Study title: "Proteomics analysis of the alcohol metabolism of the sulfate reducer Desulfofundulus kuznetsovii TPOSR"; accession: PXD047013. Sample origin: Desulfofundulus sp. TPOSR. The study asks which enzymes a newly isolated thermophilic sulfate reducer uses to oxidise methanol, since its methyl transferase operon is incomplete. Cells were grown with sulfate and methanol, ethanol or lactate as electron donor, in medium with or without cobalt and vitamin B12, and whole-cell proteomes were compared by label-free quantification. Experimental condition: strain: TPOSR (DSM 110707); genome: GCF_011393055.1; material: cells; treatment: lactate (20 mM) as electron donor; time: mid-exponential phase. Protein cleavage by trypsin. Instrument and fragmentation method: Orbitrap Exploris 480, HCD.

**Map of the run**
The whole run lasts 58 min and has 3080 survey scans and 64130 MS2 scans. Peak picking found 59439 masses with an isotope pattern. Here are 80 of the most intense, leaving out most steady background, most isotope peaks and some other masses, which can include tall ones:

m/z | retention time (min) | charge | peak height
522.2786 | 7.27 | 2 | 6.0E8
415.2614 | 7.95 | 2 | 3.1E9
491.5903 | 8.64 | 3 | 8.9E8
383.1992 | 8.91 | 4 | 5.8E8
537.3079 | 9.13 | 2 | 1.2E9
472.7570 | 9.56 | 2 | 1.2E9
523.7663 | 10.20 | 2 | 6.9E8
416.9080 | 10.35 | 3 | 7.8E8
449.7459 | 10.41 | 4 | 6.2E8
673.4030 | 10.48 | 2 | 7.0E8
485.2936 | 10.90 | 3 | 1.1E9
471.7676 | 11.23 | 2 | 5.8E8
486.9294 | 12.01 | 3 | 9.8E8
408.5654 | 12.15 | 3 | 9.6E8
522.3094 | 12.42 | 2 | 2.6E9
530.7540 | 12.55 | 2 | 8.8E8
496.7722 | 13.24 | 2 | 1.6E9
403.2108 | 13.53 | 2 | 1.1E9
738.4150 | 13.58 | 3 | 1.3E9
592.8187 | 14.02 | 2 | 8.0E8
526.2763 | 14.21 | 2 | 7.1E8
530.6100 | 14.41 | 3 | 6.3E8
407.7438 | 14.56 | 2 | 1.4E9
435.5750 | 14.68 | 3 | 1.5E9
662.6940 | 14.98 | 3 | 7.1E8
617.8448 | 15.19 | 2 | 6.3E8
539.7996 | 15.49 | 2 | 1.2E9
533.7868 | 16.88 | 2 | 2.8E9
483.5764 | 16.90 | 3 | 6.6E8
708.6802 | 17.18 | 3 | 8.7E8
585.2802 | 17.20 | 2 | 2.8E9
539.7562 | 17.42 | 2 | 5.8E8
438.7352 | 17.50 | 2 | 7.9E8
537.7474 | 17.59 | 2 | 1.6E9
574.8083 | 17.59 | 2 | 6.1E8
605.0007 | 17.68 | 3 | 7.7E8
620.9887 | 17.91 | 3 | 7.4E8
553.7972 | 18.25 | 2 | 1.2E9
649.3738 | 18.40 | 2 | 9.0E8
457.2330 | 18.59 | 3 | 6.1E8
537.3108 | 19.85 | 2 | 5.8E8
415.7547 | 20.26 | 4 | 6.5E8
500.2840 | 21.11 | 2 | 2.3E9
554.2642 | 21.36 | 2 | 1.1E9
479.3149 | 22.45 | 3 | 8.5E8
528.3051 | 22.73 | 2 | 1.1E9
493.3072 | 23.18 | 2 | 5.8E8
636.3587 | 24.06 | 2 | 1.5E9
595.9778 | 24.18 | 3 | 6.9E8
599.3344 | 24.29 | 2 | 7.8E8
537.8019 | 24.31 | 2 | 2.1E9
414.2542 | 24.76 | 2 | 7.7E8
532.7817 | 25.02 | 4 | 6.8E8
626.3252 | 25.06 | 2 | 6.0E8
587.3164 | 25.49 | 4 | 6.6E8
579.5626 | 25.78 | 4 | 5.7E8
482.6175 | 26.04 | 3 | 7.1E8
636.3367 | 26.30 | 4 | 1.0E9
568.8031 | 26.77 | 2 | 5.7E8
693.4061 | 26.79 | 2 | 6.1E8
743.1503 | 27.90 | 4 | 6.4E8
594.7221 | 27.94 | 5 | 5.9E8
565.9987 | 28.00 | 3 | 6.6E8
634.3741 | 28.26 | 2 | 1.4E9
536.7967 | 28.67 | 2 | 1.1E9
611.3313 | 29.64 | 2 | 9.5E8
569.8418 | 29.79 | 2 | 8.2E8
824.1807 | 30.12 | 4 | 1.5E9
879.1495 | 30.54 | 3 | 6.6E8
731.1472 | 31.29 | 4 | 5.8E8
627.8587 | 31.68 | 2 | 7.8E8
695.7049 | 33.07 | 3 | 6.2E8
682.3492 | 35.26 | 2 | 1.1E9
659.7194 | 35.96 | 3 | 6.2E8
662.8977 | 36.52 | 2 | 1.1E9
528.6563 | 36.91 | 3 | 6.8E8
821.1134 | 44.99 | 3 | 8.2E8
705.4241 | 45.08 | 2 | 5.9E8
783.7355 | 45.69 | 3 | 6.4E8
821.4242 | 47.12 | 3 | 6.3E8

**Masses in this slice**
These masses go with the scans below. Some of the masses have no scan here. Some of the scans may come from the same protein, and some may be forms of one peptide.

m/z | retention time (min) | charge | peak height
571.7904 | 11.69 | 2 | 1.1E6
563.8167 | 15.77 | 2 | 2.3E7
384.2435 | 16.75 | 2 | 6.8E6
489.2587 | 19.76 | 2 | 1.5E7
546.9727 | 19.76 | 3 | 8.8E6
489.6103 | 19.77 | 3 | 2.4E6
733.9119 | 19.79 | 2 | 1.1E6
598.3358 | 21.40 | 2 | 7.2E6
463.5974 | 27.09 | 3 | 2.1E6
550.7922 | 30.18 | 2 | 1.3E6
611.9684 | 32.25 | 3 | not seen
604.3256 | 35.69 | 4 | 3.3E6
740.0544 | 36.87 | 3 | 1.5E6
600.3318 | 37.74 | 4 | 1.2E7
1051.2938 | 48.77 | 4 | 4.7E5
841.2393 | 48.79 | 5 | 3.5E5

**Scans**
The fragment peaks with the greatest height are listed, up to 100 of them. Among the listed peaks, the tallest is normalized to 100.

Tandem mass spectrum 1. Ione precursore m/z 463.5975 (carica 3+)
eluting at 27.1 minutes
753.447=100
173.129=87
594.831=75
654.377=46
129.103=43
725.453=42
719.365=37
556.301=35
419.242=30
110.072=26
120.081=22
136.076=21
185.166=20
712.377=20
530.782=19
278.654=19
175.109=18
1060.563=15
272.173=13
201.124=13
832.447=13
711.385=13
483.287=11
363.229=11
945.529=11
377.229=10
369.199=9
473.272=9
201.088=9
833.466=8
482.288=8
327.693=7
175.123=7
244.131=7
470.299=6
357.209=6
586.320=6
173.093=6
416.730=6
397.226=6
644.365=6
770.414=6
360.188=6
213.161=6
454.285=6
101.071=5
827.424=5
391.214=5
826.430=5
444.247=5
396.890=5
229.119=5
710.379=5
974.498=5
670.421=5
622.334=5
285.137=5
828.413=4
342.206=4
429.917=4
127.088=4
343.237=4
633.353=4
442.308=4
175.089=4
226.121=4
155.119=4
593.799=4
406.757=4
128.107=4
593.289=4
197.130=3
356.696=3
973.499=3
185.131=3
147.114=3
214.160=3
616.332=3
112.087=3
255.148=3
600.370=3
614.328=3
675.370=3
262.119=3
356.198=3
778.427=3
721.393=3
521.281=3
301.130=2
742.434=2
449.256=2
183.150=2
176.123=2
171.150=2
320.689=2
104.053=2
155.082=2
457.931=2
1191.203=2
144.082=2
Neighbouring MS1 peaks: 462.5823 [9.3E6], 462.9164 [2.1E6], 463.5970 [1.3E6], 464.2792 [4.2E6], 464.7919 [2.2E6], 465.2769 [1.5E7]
Top hit: TVKDLLYHFPR, almost certain, 99%
Source protein: ATP-dependent DNA helicase RecG (SAMN02745219_02875, A0A1M6KG89, Desulfofundulus thermosubterraneus)
Fragment annotation:
immonium H: 110.07
immonium R-NH3: 112.09
immonium F: 120.08
immonium Y: 136.08
a2: 173.13
b2: 201.12
internal DL: 229.12
internal KD: 244.13
y2-NH3: 255.15
y2: 272.17
y4 2+: 278.65
internal HF: 285.14
internal YH: 301.13
internal DLL: 342.21
y5 2+: 360.19
y9 3+: 396.89
y9 3+ isotope: 397.23
y6 2+: 416.73
y3: 419.24
b4: 444.25
internal KDLL: 470.30
y7 2+: 473.27
y8 2+: 530.78
y4: 556.30
y9-NH3 2+: 586.32
y9 2+: 594.83
y10 2+: 644.37
b6: 670.42
y5: 719.37
y6: 832.45
y7: 945.53
y8: 1060.56

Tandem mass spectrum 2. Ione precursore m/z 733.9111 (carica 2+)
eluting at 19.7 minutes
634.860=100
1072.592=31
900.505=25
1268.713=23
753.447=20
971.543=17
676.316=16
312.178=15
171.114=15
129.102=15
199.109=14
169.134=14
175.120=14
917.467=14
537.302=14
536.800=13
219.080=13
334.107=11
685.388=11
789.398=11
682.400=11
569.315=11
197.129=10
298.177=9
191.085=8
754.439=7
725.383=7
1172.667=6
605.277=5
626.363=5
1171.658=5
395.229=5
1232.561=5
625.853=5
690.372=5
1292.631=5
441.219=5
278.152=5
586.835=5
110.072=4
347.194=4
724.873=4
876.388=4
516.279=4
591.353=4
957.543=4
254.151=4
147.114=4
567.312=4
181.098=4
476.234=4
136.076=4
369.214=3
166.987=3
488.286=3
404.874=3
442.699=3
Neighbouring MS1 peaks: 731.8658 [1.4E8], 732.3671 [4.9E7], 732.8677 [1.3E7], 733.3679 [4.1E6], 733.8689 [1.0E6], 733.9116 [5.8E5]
Top hit: PTPVTAFAIKEHR, almost certain, 99%
Source protein: Phosphoglucomutase (SAMN02745219_02185, A0A1M6I1P1, Desulfofundulus thermosubterraneus)
Fragment annotation:
immonium H: 110.07
internal PV-CO: 169.13
a2: 171.11
y1: 175.12
b2-H2O: 181.10
internal PV: 197.13
b2: 199.11
b3-H2O: 278.15
internal TPV: 298.18
y2: 312.18
internal PVTA: 369.21
b4: 395.23
y3: 441.22
internal PVTAF: 516.28
y9 2+: 536.80
y9 2+ isotope: 537.30
b6: 567.31
y4: 569.32
y11-H2O 2+: 625.85
y11 2+: 634.86
y5: 682.40
y12 2+: 685.39
y7: 900.51
y8: 971.54
y9: 1072.59
y10: 1171.66
y10 isotope: 1172.67
y11: 1268.71

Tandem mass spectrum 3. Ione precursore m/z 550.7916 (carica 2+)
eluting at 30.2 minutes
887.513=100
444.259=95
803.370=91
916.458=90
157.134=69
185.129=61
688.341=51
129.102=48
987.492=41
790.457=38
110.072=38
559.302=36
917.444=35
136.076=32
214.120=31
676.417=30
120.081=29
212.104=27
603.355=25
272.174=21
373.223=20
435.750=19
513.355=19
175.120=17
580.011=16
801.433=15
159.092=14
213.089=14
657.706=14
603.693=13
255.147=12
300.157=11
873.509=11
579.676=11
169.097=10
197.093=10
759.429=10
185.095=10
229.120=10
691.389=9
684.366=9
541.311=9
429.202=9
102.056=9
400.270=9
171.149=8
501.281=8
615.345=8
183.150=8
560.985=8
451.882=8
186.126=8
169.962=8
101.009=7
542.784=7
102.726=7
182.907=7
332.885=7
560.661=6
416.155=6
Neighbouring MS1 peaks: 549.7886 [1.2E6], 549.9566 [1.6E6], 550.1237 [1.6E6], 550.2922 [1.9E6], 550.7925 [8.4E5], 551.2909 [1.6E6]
Top hit: LALDEWTPR, almost certain, 99%
Source protein: ATP-dependent DNA helicase RecG (SAMN02745219_02875, A0A1M6KG89, Desulfofundulus thermosubterraneus)
Fragment annotation:
immonium E: 102.06
a2: 157.13
immonium W: 159.09
y1: 175.12
b2: 185.13
y2-NH3: 255.15
y2: 272.17
internal ALD: 300.16
y3: 373.22
internal ALDE: 429.20
y4: 559.30
y5: 688.34
y6: 803.37
y7: 916.46
y8: 987.49

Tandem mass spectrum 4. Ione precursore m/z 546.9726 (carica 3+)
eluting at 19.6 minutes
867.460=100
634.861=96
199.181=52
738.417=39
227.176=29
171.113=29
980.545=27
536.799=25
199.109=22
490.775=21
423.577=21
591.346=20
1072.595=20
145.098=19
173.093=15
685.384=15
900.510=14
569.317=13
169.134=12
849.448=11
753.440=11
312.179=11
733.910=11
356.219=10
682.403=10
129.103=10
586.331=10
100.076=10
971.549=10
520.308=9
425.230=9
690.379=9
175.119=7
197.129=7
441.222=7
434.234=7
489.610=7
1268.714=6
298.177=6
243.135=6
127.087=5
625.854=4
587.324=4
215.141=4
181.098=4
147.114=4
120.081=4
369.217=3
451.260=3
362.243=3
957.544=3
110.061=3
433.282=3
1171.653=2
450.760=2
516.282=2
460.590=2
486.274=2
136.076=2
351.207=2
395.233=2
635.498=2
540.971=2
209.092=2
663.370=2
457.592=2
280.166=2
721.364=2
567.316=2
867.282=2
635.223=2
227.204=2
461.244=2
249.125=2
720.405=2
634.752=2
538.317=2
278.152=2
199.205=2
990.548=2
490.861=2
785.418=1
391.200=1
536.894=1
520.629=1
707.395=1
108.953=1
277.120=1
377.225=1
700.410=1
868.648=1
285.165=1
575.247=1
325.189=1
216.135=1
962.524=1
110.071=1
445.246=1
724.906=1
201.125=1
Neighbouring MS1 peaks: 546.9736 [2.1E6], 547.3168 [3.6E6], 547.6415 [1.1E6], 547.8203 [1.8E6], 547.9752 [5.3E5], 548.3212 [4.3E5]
Relative to scan 2, this peptide measures about 172.09 Da heavier. The peaks in common include scan 2's y7, y8, y9, y9 2+, y10, y11, y11 2+ and y12 2+. Moved by the same mass: scan 2's b4 to 567.32 (b6 here).
Top hit: ATPTPVTAFAIKEHR, almost certain, 99%
Source protein: Phosphoglucomutase (SAMN02745219_02185, A0A1M6I1P1, Desulfofundulus thermosubterraneus)
Fragment annotation:
immonium H: 110.07
immonium F: 120.08
a2: 145.10
b2: 173.09
y1: 175.12
internal TPV-H2O: 280.17
y4 2+: 285.17
internal TPV: 298.18
y2: 312.18
internal PVTA: 369.22
y6 2+: 377.23
internal TAFA: 391.20
internal PTPV: 395.23
y3: 441.22
y7 2+: 450.76
y8 2+: 486.27
y13 3+: 489.61
internal PVTAF: 516.28
y9 2+: 536.80
precursor-H2O 3+: 540.97
b6: 567.32
y4: 569.32
y10 2+: 586.33
internal PVTAFA: 587.32
y11-H2O 2+: 625.85
y11 2+: 634.86
y5: 682.40
y12 2+: 685.38
y13-H2O 2+: 724.91
y13 2+: 733.91
y6: 753.44
y7: 900.51
y8: 971.55
y9: 1072.60
y10: 1171.65
y11: 1268.71

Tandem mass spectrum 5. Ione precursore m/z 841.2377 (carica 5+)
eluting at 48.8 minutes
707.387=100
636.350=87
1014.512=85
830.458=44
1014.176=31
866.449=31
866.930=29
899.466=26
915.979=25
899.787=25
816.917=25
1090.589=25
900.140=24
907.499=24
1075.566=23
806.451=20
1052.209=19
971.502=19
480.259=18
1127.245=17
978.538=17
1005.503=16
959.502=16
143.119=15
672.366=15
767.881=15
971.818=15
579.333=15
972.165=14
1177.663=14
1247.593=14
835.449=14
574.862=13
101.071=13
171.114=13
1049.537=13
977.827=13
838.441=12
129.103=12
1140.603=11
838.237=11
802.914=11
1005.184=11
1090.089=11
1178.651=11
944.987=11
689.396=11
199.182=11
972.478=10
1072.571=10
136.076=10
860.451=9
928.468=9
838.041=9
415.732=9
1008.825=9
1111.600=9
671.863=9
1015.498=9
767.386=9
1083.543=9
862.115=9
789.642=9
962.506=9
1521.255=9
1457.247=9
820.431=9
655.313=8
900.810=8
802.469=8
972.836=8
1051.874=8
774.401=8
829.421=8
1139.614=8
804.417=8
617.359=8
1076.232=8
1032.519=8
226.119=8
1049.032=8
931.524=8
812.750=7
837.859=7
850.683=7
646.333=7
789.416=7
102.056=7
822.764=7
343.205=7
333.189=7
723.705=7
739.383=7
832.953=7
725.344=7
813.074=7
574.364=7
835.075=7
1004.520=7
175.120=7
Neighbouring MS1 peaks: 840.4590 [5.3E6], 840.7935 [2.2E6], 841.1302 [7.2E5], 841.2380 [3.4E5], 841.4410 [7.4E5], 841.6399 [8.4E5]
Top hit: AVADYLEAHHLAGQGVVVGYDNRFLSEQLAATVAGVFTGR, almost certain, 99%
Source protein: Phosphoglucomutase (SAMN02745219_02185, A0A1M6I1P1, Desulfofundulus thermosubterraneus)
Fragment annotation:
immonium Q: 101.07
immonium E: 102.06
immonium Y: 136.08
a2: 143.12
b2: 171.11
y1: 175.12
y3: 333.19
y4: 480.26
y5: 579.33
y6: 636.35
b12 2+: 646.33
y7: 707.39
b15 2+: 767.39
b15 2+ isotope: 767.88
y8-NH3: 789.42
y8: 806.45
b23 3+: 812.75
b16 2+: 816.92
b17 2+: 866.45
b25 3+: 899.47
y9: 907.50
b18 2+: 915.98
b26 3+: 928.47
b27 3+: 971.50
y10: 978.54
b28 3+: 1014.18
b28 3+ isotope: 1014.51
b29 3+: 1051.87
b29 3+ isotope: 1052.21
b30 3+: 1075.57
b21 2+: 1083.54

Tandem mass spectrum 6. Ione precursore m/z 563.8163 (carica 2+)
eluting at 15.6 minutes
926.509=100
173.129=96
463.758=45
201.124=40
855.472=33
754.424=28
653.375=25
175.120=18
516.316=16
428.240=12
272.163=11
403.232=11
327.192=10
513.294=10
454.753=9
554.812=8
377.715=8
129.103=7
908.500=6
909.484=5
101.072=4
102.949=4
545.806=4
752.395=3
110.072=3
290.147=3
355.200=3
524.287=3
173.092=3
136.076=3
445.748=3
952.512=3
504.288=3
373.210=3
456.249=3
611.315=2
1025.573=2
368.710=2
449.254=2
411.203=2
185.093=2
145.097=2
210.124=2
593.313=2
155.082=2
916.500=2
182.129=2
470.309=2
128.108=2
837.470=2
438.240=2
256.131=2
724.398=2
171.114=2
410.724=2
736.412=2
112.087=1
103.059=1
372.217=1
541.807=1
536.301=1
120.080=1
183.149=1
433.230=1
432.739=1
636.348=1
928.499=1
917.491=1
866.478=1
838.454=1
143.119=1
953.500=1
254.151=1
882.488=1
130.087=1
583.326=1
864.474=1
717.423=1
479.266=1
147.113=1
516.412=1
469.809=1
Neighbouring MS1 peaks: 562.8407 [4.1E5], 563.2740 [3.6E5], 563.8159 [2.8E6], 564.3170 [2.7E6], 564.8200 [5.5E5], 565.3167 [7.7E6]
Top hit: TVATTHLLDR, almost certain, 99%
Source protein: Phosphoglucomutase (SAMN02745219_02185, A0A1M6I1P1, Desulfofundulus thermosubterraneus)
Fragment annotation:
immonium H: 110.07
immonium R-NH3: 112.09
internal VA-CO: 143.12
internal AT-CO: 145.10
internal AT-H2O: 155.08
internal VA: 171.11
internal AT: 173.09
a2: 173.13
y1: 175.12
b2: 201.12
b3-H2O: 254.15
b3: 272.16
y2: 290.15
y5 2+: 327.19
b4-H2O: 355.20
y6-H2O 2+: 368.71
b4: 373.21
y6 2+: 377.72
y3: 403.23
internal ATTH: 411.20
y7 2+: 428.24
y8-H2O 2+: 454.75
b5-H2O: 456.25
y8 2+: 463.76
internal HLLD: 479.27
y9-H2O 2+: 504.29
y9 2+: 513.29
y4: 516.32
precursor-H2O 2+: 554.81
a6: 583.33
b6: 611.32
y5-NH3: 636.35
y5: 653.38
b7: 724.40
y6-H2O: 736.41
y6: 754.42
y7: 855.47
y8-H2O: 908.50
y8-NH3: 909.48
y8: 926.51
b9: 952.51
y9: 1025.57

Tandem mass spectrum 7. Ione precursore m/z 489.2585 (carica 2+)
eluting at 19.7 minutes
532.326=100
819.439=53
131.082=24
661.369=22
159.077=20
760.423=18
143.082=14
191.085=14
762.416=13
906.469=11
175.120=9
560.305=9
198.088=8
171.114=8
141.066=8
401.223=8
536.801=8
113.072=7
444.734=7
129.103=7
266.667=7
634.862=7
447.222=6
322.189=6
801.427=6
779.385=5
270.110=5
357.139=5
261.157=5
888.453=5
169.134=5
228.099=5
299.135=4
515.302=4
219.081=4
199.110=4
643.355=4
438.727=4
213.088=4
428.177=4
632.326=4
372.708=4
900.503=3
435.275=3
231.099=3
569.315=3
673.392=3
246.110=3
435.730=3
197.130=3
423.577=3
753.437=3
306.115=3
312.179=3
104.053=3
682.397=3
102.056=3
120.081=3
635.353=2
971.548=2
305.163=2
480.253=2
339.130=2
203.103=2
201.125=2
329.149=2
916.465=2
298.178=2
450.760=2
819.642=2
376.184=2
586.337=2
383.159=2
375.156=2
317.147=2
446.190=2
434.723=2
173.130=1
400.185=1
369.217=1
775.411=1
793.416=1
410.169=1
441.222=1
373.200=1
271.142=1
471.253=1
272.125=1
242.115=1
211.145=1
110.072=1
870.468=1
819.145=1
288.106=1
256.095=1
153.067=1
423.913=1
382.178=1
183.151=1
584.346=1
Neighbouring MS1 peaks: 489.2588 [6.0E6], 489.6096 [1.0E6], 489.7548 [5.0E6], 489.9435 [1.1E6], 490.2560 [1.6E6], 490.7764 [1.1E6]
Top hit: ASGTEPLFR, almost certain, 99%
Source protein: Phosphoglucomutase (SAMN02745219_02185, A0A1M6I1P1, Desulfofundulus thermosubterraneus)
Fragment annotation:
immonium E: 102.06
immonium F: 120.08
a2: 131.08
b2-H2O: 141.07
b2: 159.08
y1: 175.12
internal PL-CO: 183.15
b3-H2O: 198.09
internal TE-CO: 203.10
internal PL: 211.15
internal TE-H2O: 213.09
internal SGT-H2O: 228.10
internal TE: 231.10
internal SGT: 246.11
y4 2+: 266.67
b4-H2O: 299.14
y2-NH3: 305.16
b4: 317.15
y2: 322.19
y6-H2O 2+: 372.71
y6-NH3 2+: 373.20
b5-H2O: 428.18
y3: 435.28
y8-H2O 2+: 444.73
b5: 446.19
precursor-H2O 2+: 480.25
y4-NH3: 515.30
y4: 532.33
y5-H2O: 643.36
y5: 661.37
y6: 762.42
y7-H2O: 801.43
y7: 819.44
y8-H2O: 888.45
y8: 906.47
Probably co-isolated: SMSLLADNK, 2+, precursor 489.75. Ions: b2 219.08, y2 261.16, b3 306.12, y3 376.18, y4 447.22, y5 560.31, y6 673.39, y7 760.42

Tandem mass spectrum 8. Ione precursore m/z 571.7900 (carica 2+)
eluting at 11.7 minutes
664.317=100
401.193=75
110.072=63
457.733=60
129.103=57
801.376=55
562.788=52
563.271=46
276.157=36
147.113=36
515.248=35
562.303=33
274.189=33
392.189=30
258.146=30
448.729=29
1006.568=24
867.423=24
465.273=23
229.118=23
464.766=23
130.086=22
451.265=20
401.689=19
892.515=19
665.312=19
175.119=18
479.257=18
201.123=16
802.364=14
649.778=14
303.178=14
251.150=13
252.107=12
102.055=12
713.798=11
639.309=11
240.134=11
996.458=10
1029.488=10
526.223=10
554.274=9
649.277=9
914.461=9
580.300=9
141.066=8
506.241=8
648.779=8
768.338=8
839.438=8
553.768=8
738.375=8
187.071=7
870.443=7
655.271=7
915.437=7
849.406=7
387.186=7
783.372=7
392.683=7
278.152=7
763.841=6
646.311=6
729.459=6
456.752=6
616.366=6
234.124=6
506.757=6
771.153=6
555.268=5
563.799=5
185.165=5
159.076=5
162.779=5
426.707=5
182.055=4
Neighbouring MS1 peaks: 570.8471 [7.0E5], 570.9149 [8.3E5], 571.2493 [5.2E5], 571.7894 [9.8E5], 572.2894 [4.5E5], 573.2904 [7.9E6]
Top hit: unknown

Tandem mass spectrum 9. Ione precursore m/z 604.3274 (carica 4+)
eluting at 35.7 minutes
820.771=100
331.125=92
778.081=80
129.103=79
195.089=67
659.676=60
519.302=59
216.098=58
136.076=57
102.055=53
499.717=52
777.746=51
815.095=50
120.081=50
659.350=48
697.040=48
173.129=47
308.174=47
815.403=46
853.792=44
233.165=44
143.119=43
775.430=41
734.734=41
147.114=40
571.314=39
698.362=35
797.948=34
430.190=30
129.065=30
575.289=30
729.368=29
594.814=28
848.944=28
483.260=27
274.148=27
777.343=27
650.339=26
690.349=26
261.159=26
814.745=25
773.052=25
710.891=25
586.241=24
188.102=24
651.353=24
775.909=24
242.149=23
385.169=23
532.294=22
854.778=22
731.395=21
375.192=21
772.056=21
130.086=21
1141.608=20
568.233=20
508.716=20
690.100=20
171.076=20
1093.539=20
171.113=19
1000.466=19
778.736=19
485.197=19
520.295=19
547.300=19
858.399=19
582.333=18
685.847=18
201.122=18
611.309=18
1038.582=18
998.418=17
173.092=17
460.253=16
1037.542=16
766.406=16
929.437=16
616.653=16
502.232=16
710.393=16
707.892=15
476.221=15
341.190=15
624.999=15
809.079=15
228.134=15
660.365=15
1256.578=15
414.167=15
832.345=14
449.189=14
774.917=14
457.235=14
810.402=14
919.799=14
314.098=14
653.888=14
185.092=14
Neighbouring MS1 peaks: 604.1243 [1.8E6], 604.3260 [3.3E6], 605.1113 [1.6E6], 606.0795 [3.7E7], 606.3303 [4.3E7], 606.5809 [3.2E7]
Top hit: GHIPEKDGILAGLLAAEM[+15.9949]VAAHGK, highly likely, 90%
Source protein: Phosphoglucomutase (SAMN02745219_02185, A0A1M6I1P1, Desulfofundulus thermosubterraneus)
Fragment annotation:
immonium E: 102.06
y1-H2O: 129.10
y1-NH3: 130.09
y1: 147.11
b2: 195.09
b3: 308.17
y3: 341.19
y5: 483.26
y6: 582.33
b12 2+: 594.81
b13 2+: 651.35
b14 2+: 707.89
y7: 729.37
y8: 858.40
y9: 929.44
y10: 1000.47
b21 2+: 1037.54

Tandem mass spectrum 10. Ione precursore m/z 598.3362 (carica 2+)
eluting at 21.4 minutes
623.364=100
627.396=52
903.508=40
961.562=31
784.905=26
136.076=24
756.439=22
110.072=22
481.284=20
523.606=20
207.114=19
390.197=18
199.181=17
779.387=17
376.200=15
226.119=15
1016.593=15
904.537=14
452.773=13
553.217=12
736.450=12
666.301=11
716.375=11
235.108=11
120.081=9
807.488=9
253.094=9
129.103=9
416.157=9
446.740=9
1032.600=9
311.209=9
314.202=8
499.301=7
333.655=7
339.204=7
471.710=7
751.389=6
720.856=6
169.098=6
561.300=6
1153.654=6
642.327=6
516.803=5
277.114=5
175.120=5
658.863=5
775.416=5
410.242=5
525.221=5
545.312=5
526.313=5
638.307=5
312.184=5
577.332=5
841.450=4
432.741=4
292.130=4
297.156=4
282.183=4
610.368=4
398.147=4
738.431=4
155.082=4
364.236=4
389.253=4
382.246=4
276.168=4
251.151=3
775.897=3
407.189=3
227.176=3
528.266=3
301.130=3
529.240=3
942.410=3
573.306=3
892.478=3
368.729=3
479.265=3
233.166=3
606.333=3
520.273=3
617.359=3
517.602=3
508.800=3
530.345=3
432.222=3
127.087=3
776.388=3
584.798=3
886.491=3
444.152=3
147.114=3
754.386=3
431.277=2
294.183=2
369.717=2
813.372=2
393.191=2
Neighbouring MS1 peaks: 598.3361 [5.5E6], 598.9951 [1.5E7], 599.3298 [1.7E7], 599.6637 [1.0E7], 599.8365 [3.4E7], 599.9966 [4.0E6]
Top hit: YAGPALPHITR, almost certain, 99%
Source protein: Phosphoglucomutase (SAMN02745219_02185, A0A1M6I1P1, Desulfofundulus thermosubterraneus)
Fragment annotation:
immonium H: 110.07
immonium Y: 136.08
y1: 175.12
a2: 207.11
internal AGP: 226.12
b2: 235.11
y2: 276.17
internal PAL: 282.18
b3: 292.13
internal AGPA: 297.16
y5 2+: 312.18
internal GPAL: 339.20
y6 2+: 368.73
y3: 389.25
y8 2+: 452.77
y9 2+: 481.28
y10 2+: 516.80
y4: 526.31
a6: 545.31
b6: 573.31
y5-NH3: 606.33
y5: 623.36
y6: 736.45
y7: 807.49
y8: 904.54
y9: 961.56
y10: 1032.60

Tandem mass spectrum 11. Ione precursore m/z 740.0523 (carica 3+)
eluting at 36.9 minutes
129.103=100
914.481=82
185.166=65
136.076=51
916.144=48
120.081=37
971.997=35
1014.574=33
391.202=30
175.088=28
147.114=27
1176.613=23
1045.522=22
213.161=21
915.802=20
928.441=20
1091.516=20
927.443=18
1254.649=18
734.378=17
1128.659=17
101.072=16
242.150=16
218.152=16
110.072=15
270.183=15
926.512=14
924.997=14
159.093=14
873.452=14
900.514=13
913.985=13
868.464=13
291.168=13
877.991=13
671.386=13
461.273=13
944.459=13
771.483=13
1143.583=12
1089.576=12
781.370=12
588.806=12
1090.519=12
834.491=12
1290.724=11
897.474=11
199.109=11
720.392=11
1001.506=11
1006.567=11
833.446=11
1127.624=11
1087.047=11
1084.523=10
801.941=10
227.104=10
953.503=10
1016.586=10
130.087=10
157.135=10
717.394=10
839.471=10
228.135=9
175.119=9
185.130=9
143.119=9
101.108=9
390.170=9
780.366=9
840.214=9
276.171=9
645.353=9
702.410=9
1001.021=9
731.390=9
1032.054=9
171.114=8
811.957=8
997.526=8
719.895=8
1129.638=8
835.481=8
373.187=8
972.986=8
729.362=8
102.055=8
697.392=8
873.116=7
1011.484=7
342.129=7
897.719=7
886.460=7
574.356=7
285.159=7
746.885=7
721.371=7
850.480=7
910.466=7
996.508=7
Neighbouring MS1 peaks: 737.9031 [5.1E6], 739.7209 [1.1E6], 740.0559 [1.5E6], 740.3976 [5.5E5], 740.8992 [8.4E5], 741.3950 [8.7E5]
Top hit: KFDPEYFYINEVNRALAK picked at isotope +1, about even, 55%; else KFDPEYFYIN[+0.9840]EVNRALAK, about even, 45%
Source protein: Plasmid pRiA4b ORF-3 family protein (GFC01_10540, A0A6N7IRZ2, Desulfofundulus thermobenzoicus)
Fragment annotation (top candidate):
a1: 101.11
immonium E: 102.06
immonium F: 120.08
y1-H2O: 129.10
y1-NH3: 130.09
immonium Y: 136.08
y1: 147.11
y2: 218.15
b2: 276.17
b3-H2O: 373.19
b3: 391.20
y7: 771.48
b6: 780.37
b6 isotope: 781.37
y8: 900.51
y15 2+: 913.99
y15 2+ isotope: 914.48
b7: 927.44
b7 isotope: 928.44
y9-NH3: 997.53
y9: 1014.57
y11: 1290.72

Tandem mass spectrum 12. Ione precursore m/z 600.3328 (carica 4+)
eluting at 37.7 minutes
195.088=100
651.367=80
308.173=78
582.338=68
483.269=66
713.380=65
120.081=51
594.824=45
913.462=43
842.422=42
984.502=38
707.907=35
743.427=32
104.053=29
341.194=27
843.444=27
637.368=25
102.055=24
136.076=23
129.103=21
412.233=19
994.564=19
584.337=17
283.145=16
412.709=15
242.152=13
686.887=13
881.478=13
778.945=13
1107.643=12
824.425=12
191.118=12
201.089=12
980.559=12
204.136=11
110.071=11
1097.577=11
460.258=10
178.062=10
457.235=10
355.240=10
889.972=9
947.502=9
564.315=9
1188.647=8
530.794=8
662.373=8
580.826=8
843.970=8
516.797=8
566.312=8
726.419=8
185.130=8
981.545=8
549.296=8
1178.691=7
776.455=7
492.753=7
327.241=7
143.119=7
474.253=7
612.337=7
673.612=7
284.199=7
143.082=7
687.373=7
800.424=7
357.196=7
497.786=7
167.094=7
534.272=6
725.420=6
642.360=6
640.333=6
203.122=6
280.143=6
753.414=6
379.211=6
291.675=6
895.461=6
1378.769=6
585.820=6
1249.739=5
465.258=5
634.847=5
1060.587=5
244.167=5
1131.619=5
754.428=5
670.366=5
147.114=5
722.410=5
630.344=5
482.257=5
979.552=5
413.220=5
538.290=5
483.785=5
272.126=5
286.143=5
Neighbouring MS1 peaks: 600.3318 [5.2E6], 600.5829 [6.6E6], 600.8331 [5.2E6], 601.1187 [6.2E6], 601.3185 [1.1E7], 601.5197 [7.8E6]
Compared with scan 9, this peptide measures about 15.98 Da lighter. Shared peaks include that scan's b3, b12 2+, b13 2+, b14 2+, y1, y3, y5 and y6. Shifted by that mass: scan 9's y7 to 713.38, y8 to 842.42, y9 to 913.46, y10 to 984.50.
Top hit: GHIPEKDGILAGLLAAEMVAAHGK, almost certain, 99%
Source protein: Phosphoglucomutase (SAMN02745219_02185, A0A1M6I1P1, Desulfofundulus thermosubterraneus)
Fragment annotation:
immonium E: 102.06
immonium M: 104.05
immonium H: 110.07
y1-H2O: 129.10
internal AA: 143.08
y1: 147.11
a2: 167.09
internal LA: 185.13
b2: 195.09
internal AE: 201.09
y2: 204.14
internal LAG: 242.15
internal AAE: 272.13
internal AAH: 280.14
internal GIL: 284.20
internal DGI: 286.14
y6 2+: 291.68
b3: 308.17
y3: 341.19
y7 2+: 357.20
internal VAAH: 379.21
y4: 412.23
y8-H2O 2+: 412.71
y9 2+: 457.24
b9 2+: 474.25
y5: 483.27
y10 2+: 492.75
b10 2+: 530.79
b5: 534.27
y11 2+: 549.30
b11 2+: 566.31
y6: 582.34
b12-H2O 2+: 585.82
b12 2+: 594.82
internal PEKDGI: 640.33
b13-H2O 2+: 642.36
b13 2+: 651.37
b6: 662.37
b14 2+: 707.91
y7: 713.38
y15 2+: 726.42
b15 2+: 743.43
b16 2+: 778.95
y8: 842.42
y9-H2O: 895.46
y9: 913.46
b9: 947.50
y10: 984.50
b10: 1060.59
y11: 1097.58
b11: 1131.62
b12: 1188.65

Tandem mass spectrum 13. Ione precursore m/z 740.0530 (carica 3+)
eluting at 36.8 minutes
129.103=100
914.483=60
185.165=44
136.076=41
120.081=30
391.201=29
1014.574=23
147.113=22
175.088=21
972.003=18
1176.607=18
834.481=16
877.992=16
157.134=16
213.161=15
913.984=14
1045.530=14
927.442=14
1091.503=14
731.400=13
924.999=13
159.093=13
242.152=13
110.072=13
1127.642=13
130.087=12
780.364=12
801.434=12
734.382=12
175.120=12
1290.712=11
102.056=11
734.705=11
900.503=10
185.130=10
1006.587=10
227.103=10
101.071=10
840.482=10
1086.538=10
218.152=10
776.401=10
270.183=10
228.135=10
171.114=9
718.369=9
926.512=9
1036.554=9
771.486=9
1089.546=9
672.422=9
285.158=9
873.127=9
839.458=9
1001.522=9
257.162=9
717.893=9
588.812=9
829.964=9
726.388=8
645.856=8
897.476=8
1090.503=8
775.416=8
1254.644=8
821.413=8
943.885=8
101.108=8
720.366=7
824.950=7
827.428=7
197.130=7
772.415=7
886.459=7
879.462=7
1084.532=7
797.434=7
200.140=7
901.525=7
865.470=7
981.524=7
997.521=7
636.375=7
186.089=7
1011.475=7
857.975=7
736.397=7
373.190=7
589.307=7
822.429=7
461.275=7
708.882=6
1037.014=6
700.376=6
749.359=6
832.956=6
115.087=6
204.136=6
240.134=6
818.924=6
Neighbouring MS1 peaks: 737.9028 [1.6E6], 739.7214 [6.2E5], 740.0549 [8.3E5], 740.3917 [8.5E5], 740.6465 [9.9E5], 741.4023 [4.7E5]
Top hit: KFDPEYFYINEVNRALAK picked at isotope +1, almost certain, 98%
Source protein: Plasmid pRiA4b ORF-3 family protein (GFC01_10540, A0A6N7IRZ2, Desulfofundulus thermobenzoicus)
Fragment annotation:
a1: 101.11
immonium E: 102.06
immonium F: 120.08
y1-H2O: 129.10
y1-NH3: 130.09
immonium Y: 136.08
y1: 147.11
y2-H2O: 200.14
y2: 218.15
b3-H2O: 373.19
b3: 391.20
y11 2+: 645.86
y6: 672.42
y7: 771.49
b6: 780.36
y14 2+: 865.47
y15 2+: 913.98
y15 2+ isotope: 914.48
b7: 927.44
y9: 1014.57
b8: 1090.50
b8 isotope: 1091.50
y10: 1127.64
y11: 1290.71

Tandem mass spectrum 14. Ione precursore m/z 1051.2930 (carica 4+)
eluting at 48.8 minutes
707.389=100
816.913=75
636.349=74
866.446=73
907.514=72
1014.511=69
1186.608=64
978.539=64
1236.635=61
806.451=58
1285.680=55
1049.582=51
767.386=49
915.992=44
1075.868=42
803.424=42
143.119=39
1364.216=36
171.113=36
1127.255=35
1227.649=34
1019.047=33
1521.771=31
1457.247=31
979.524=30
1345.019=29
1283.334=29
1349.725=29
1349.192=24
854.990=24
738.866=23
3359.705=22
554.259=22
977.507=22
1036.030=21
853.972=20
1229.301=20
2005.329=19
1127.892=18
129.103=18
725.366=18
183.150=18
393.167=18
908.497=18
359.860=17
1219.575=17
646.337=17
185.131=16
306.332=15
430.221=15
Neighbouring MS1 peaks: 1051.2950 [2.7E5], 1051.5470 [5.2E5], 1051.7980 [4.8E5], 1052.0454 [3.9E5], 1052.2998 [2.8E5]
The same neutral mass as scan 5, in a different charge state and at about the same time. The peaks in common include scan 5's b16 2+, b17 2+, b18 2+, y6, y7, y8, y9 and y10.
Top hit: AVADYLEAHHLAGQGVVVGYDNRFLSEQLAATVAGVFTGR, highly likely, 90%
Source protein: Phosphoglucomutase (SAMN02745219_02185, A0A1M6I1P1, Desulfofundulus thermosubterraneus)
Fragment annotation:
a2: 143.12
b2: 171.11
internal LA: 185.13
b10 2+: 554.26
y6: 636.35
b12 2+: 646.34
y7: 707.39
b14 2+: 738.87
b15 2+: 767.39
y8: 806.45
b16 2+: 816.91
b17 2+: 866.45
y9: 907.51
b18 2+: 915.99
y10: 978.54
y19 2+: 1019.05
y11: 1049.58
y22 2+: 1186.61
y24 2+: 1285.68

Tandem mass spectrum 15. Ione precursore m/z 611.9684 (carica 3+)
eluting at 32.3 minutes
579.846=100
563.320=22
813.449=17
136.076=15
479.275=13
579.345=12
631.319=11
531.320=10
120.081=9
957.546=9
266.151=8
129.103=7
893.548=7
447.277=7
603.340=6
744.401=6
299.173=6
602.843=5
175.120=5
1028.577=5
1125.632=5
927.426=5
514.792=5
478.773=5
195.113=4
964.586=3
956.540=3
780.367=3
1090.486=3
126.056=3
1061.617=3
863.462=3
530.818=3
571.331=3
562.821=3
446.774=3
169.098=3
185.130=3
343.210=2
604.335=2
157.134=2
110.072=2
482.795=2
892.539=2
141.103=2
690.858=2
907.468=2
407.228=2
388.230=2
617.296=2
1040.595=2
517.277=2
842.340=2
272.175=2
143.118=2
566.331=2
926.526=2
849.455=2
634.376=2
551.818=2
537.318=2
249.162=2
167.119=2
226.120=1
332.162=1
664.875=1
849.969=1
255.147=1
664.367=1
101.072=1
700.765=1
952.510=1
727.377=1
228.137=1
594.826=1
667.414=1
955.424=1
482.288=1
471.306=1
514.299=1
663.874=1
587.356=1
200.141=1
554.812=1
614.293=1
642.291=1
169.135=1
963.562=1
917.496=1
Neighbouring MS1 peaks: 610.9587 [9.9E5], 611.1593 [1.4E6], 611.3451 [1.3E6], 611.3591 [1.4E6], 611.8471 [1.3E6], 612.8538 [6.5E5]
Top hit: KFDPEYFYINEVNR, almost certain, 99%
Source protein: Plasmid pRiA4b ORF-3 family protein (GFC01_10540, A0A6N7IRZ2, Desulfofundulus thermobenzoicus)
Fragment annotation:
immonium F: 120.08
immonium Y: 136.08
y1: 175.12
y3: 388.23
y4: 517.28
y5-NH3: 614.29
b5: 617.30
y5: 631.32
y6-NH3: 727.38
y6: 744.40
b6: 780.37
y7: 907.47
b7: 927.43
b8: 1090.49

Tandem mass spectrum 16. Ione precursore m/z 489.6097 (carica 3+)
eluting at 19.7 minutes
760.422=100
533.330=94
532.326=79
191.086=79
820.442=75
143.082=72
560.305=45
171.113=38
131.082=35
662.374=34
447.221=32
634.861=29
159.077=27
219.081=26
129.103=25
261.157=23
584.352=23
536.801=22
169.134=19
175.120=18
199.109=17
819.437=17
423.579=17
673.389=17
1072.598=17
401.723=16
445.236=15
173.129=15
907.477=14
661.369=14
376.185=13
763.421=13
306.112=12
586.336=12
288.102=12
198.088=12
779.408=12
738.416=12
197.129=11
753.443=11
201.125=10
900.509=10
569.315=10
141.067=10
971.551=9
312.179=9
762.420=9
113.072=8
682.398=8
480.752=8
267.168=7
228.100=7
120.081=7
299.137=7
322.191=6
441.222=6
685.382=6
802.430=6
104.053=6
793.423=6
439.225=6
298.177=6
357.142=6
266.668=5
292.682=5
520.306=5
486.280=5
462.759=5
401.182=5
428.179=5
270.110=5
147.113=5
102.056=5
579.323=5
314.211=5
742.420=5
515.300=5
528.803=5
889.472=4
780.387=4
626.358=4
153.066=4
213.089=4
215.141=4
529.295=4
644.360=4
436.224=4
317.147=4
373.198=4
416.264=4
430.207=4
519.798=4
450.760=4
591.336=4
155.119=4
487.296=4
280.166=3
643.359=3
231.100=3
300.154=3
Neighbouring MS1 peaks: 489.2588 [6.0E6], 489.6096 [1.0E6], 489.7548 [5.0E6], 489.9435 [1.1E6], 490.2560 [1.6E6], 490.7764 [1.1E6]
The same neutral mass as scan 2, at another charge and at about the same time. The peaks in common include scan 2's y4, y5, y7, y8, y9, y9 2+, y11 2+ and y12 2+.
Top hit: PTPVTAFAIKEHR, almost certain, 99%
Source protein: Phosphoglucomutase (SAMN02745219_02185, A0A1M6I1P1, Desulfofundulus thermosubterraneus)
Fragment annotation:
immonium E: 102.06
immonium F: 120.08
a2: 171.11
y1: 175.12
b2: 199.11
y2: 312.18
y11 3+: 423.58
y3: 441.22
y7 2+: 450.76
y8 2+: 486.28
y9 2+: 536.80
y4: 569.32
y10 2+: 586.34
y11-NH3 2+: 626.36
y11 2+: 634.86
y5: 682.40
y12 2+: 685.38
y6: 753.44
y7: 900.51
y8: 971.55
y9: 1072.60

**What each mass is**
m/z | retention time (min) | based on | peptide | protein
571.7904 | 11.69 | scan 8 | not assigned | -
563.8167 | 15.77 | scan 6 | TVATTHLLDR | Phosphoglucomutase (A0A1M6I1P1)
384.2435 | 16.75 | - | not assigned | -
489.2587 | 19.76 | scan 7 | ASGTEPLFR | Phosphoglucomutase (A0A1M6I1P1)
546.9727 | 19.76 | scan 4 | ATPTPVTAFAIKEHR | Phosphoglucomutase (A0A1M6I1P1)
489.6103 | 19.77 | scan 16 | PTPVTAFAIKEHR | Phosphoglucomutase (A0A1M6I1P1)
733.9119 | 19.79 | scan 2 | PTPVTAFAIKEHR | Phosphoglucomutase (A0A1M6I1P1)
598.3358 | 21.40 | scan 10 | YAGPALPHITR | Phosphoglucomutase (A0A1M6I1P1)
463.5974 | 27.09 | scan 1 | TVKDLLYHFPR | ATP-dependent DNA helicase RecG (A0A1M6KG89)
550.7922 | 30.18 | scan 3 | LALDEWTPR | ATP-dependent DNA helicase RecG (A0A1M6KG89)
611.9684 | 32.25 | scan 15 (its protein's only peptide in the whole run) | KFDPEYFYINEVNR | Plasmid pRiA4b ORF-3 family protein (A0A6N7IRZ2) (rests on one peptide)
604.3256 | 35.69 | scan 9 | GHIPEKDGILAGLLAAEM[+15.9949]VAAHGK | Phosphoglucomutase (A0A1M6I1P1)
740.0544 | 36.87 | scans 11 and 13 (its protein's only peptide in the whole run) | KFDPEYFYINEVNRALAK picked at isotope +1 | Plasmid pRiA4b ORF-3 family protein (A0A6N7IRZ2) (rests on one peptide)
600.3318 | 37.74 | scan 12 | GHIPEKDGILAGLLAAEMVAAHGK | Phosphoglucomutase (A0A1M6I1P1)
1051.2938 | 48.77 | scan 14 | AVADYLEAHHLAGQGVVVGYDNRFLSEQLAATVAGVFTGR | Phosphoglucomutase (A0A1M6I1P1)
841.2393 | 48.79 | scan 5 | AVADYLEAHHLAGQGVVVGYDNRFLSEQLAATVAGVFTGR | Phosphoglucomutase (A0A1M6I1P1)

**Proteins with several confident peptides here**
- Scans 1 and 3: 2 peptides of ATP-dependent DNA helicase RecG (SAMN02745219_02875, A0A1M6KG89, Desulfofundulus thermosubterraneus). These scans cover residues 32-42 and 168-176 of its 690 residues.
- Scans 2, 4, 5, 6, 7, 9, 10, 12, 14 and 16: 7 peptides of Phosphoglucomutase (SAMN02745219_02185, A0A1M6I1P1, Desulfofundulus thermosubterraneus). These scans cover residues 31-70, 80-94, 119-129, 293-302, 344-367 and 440-448 of its 472 residues.
- Scans 11, 13 and 15: 2 peptides of Plasmid pRiA4b ORF-3 family protein (GFC01_10540, A0A6N7IRZ2, Desulfofundulus thermobenzoicus). These scans cover residues 132-149 of its 151 residues.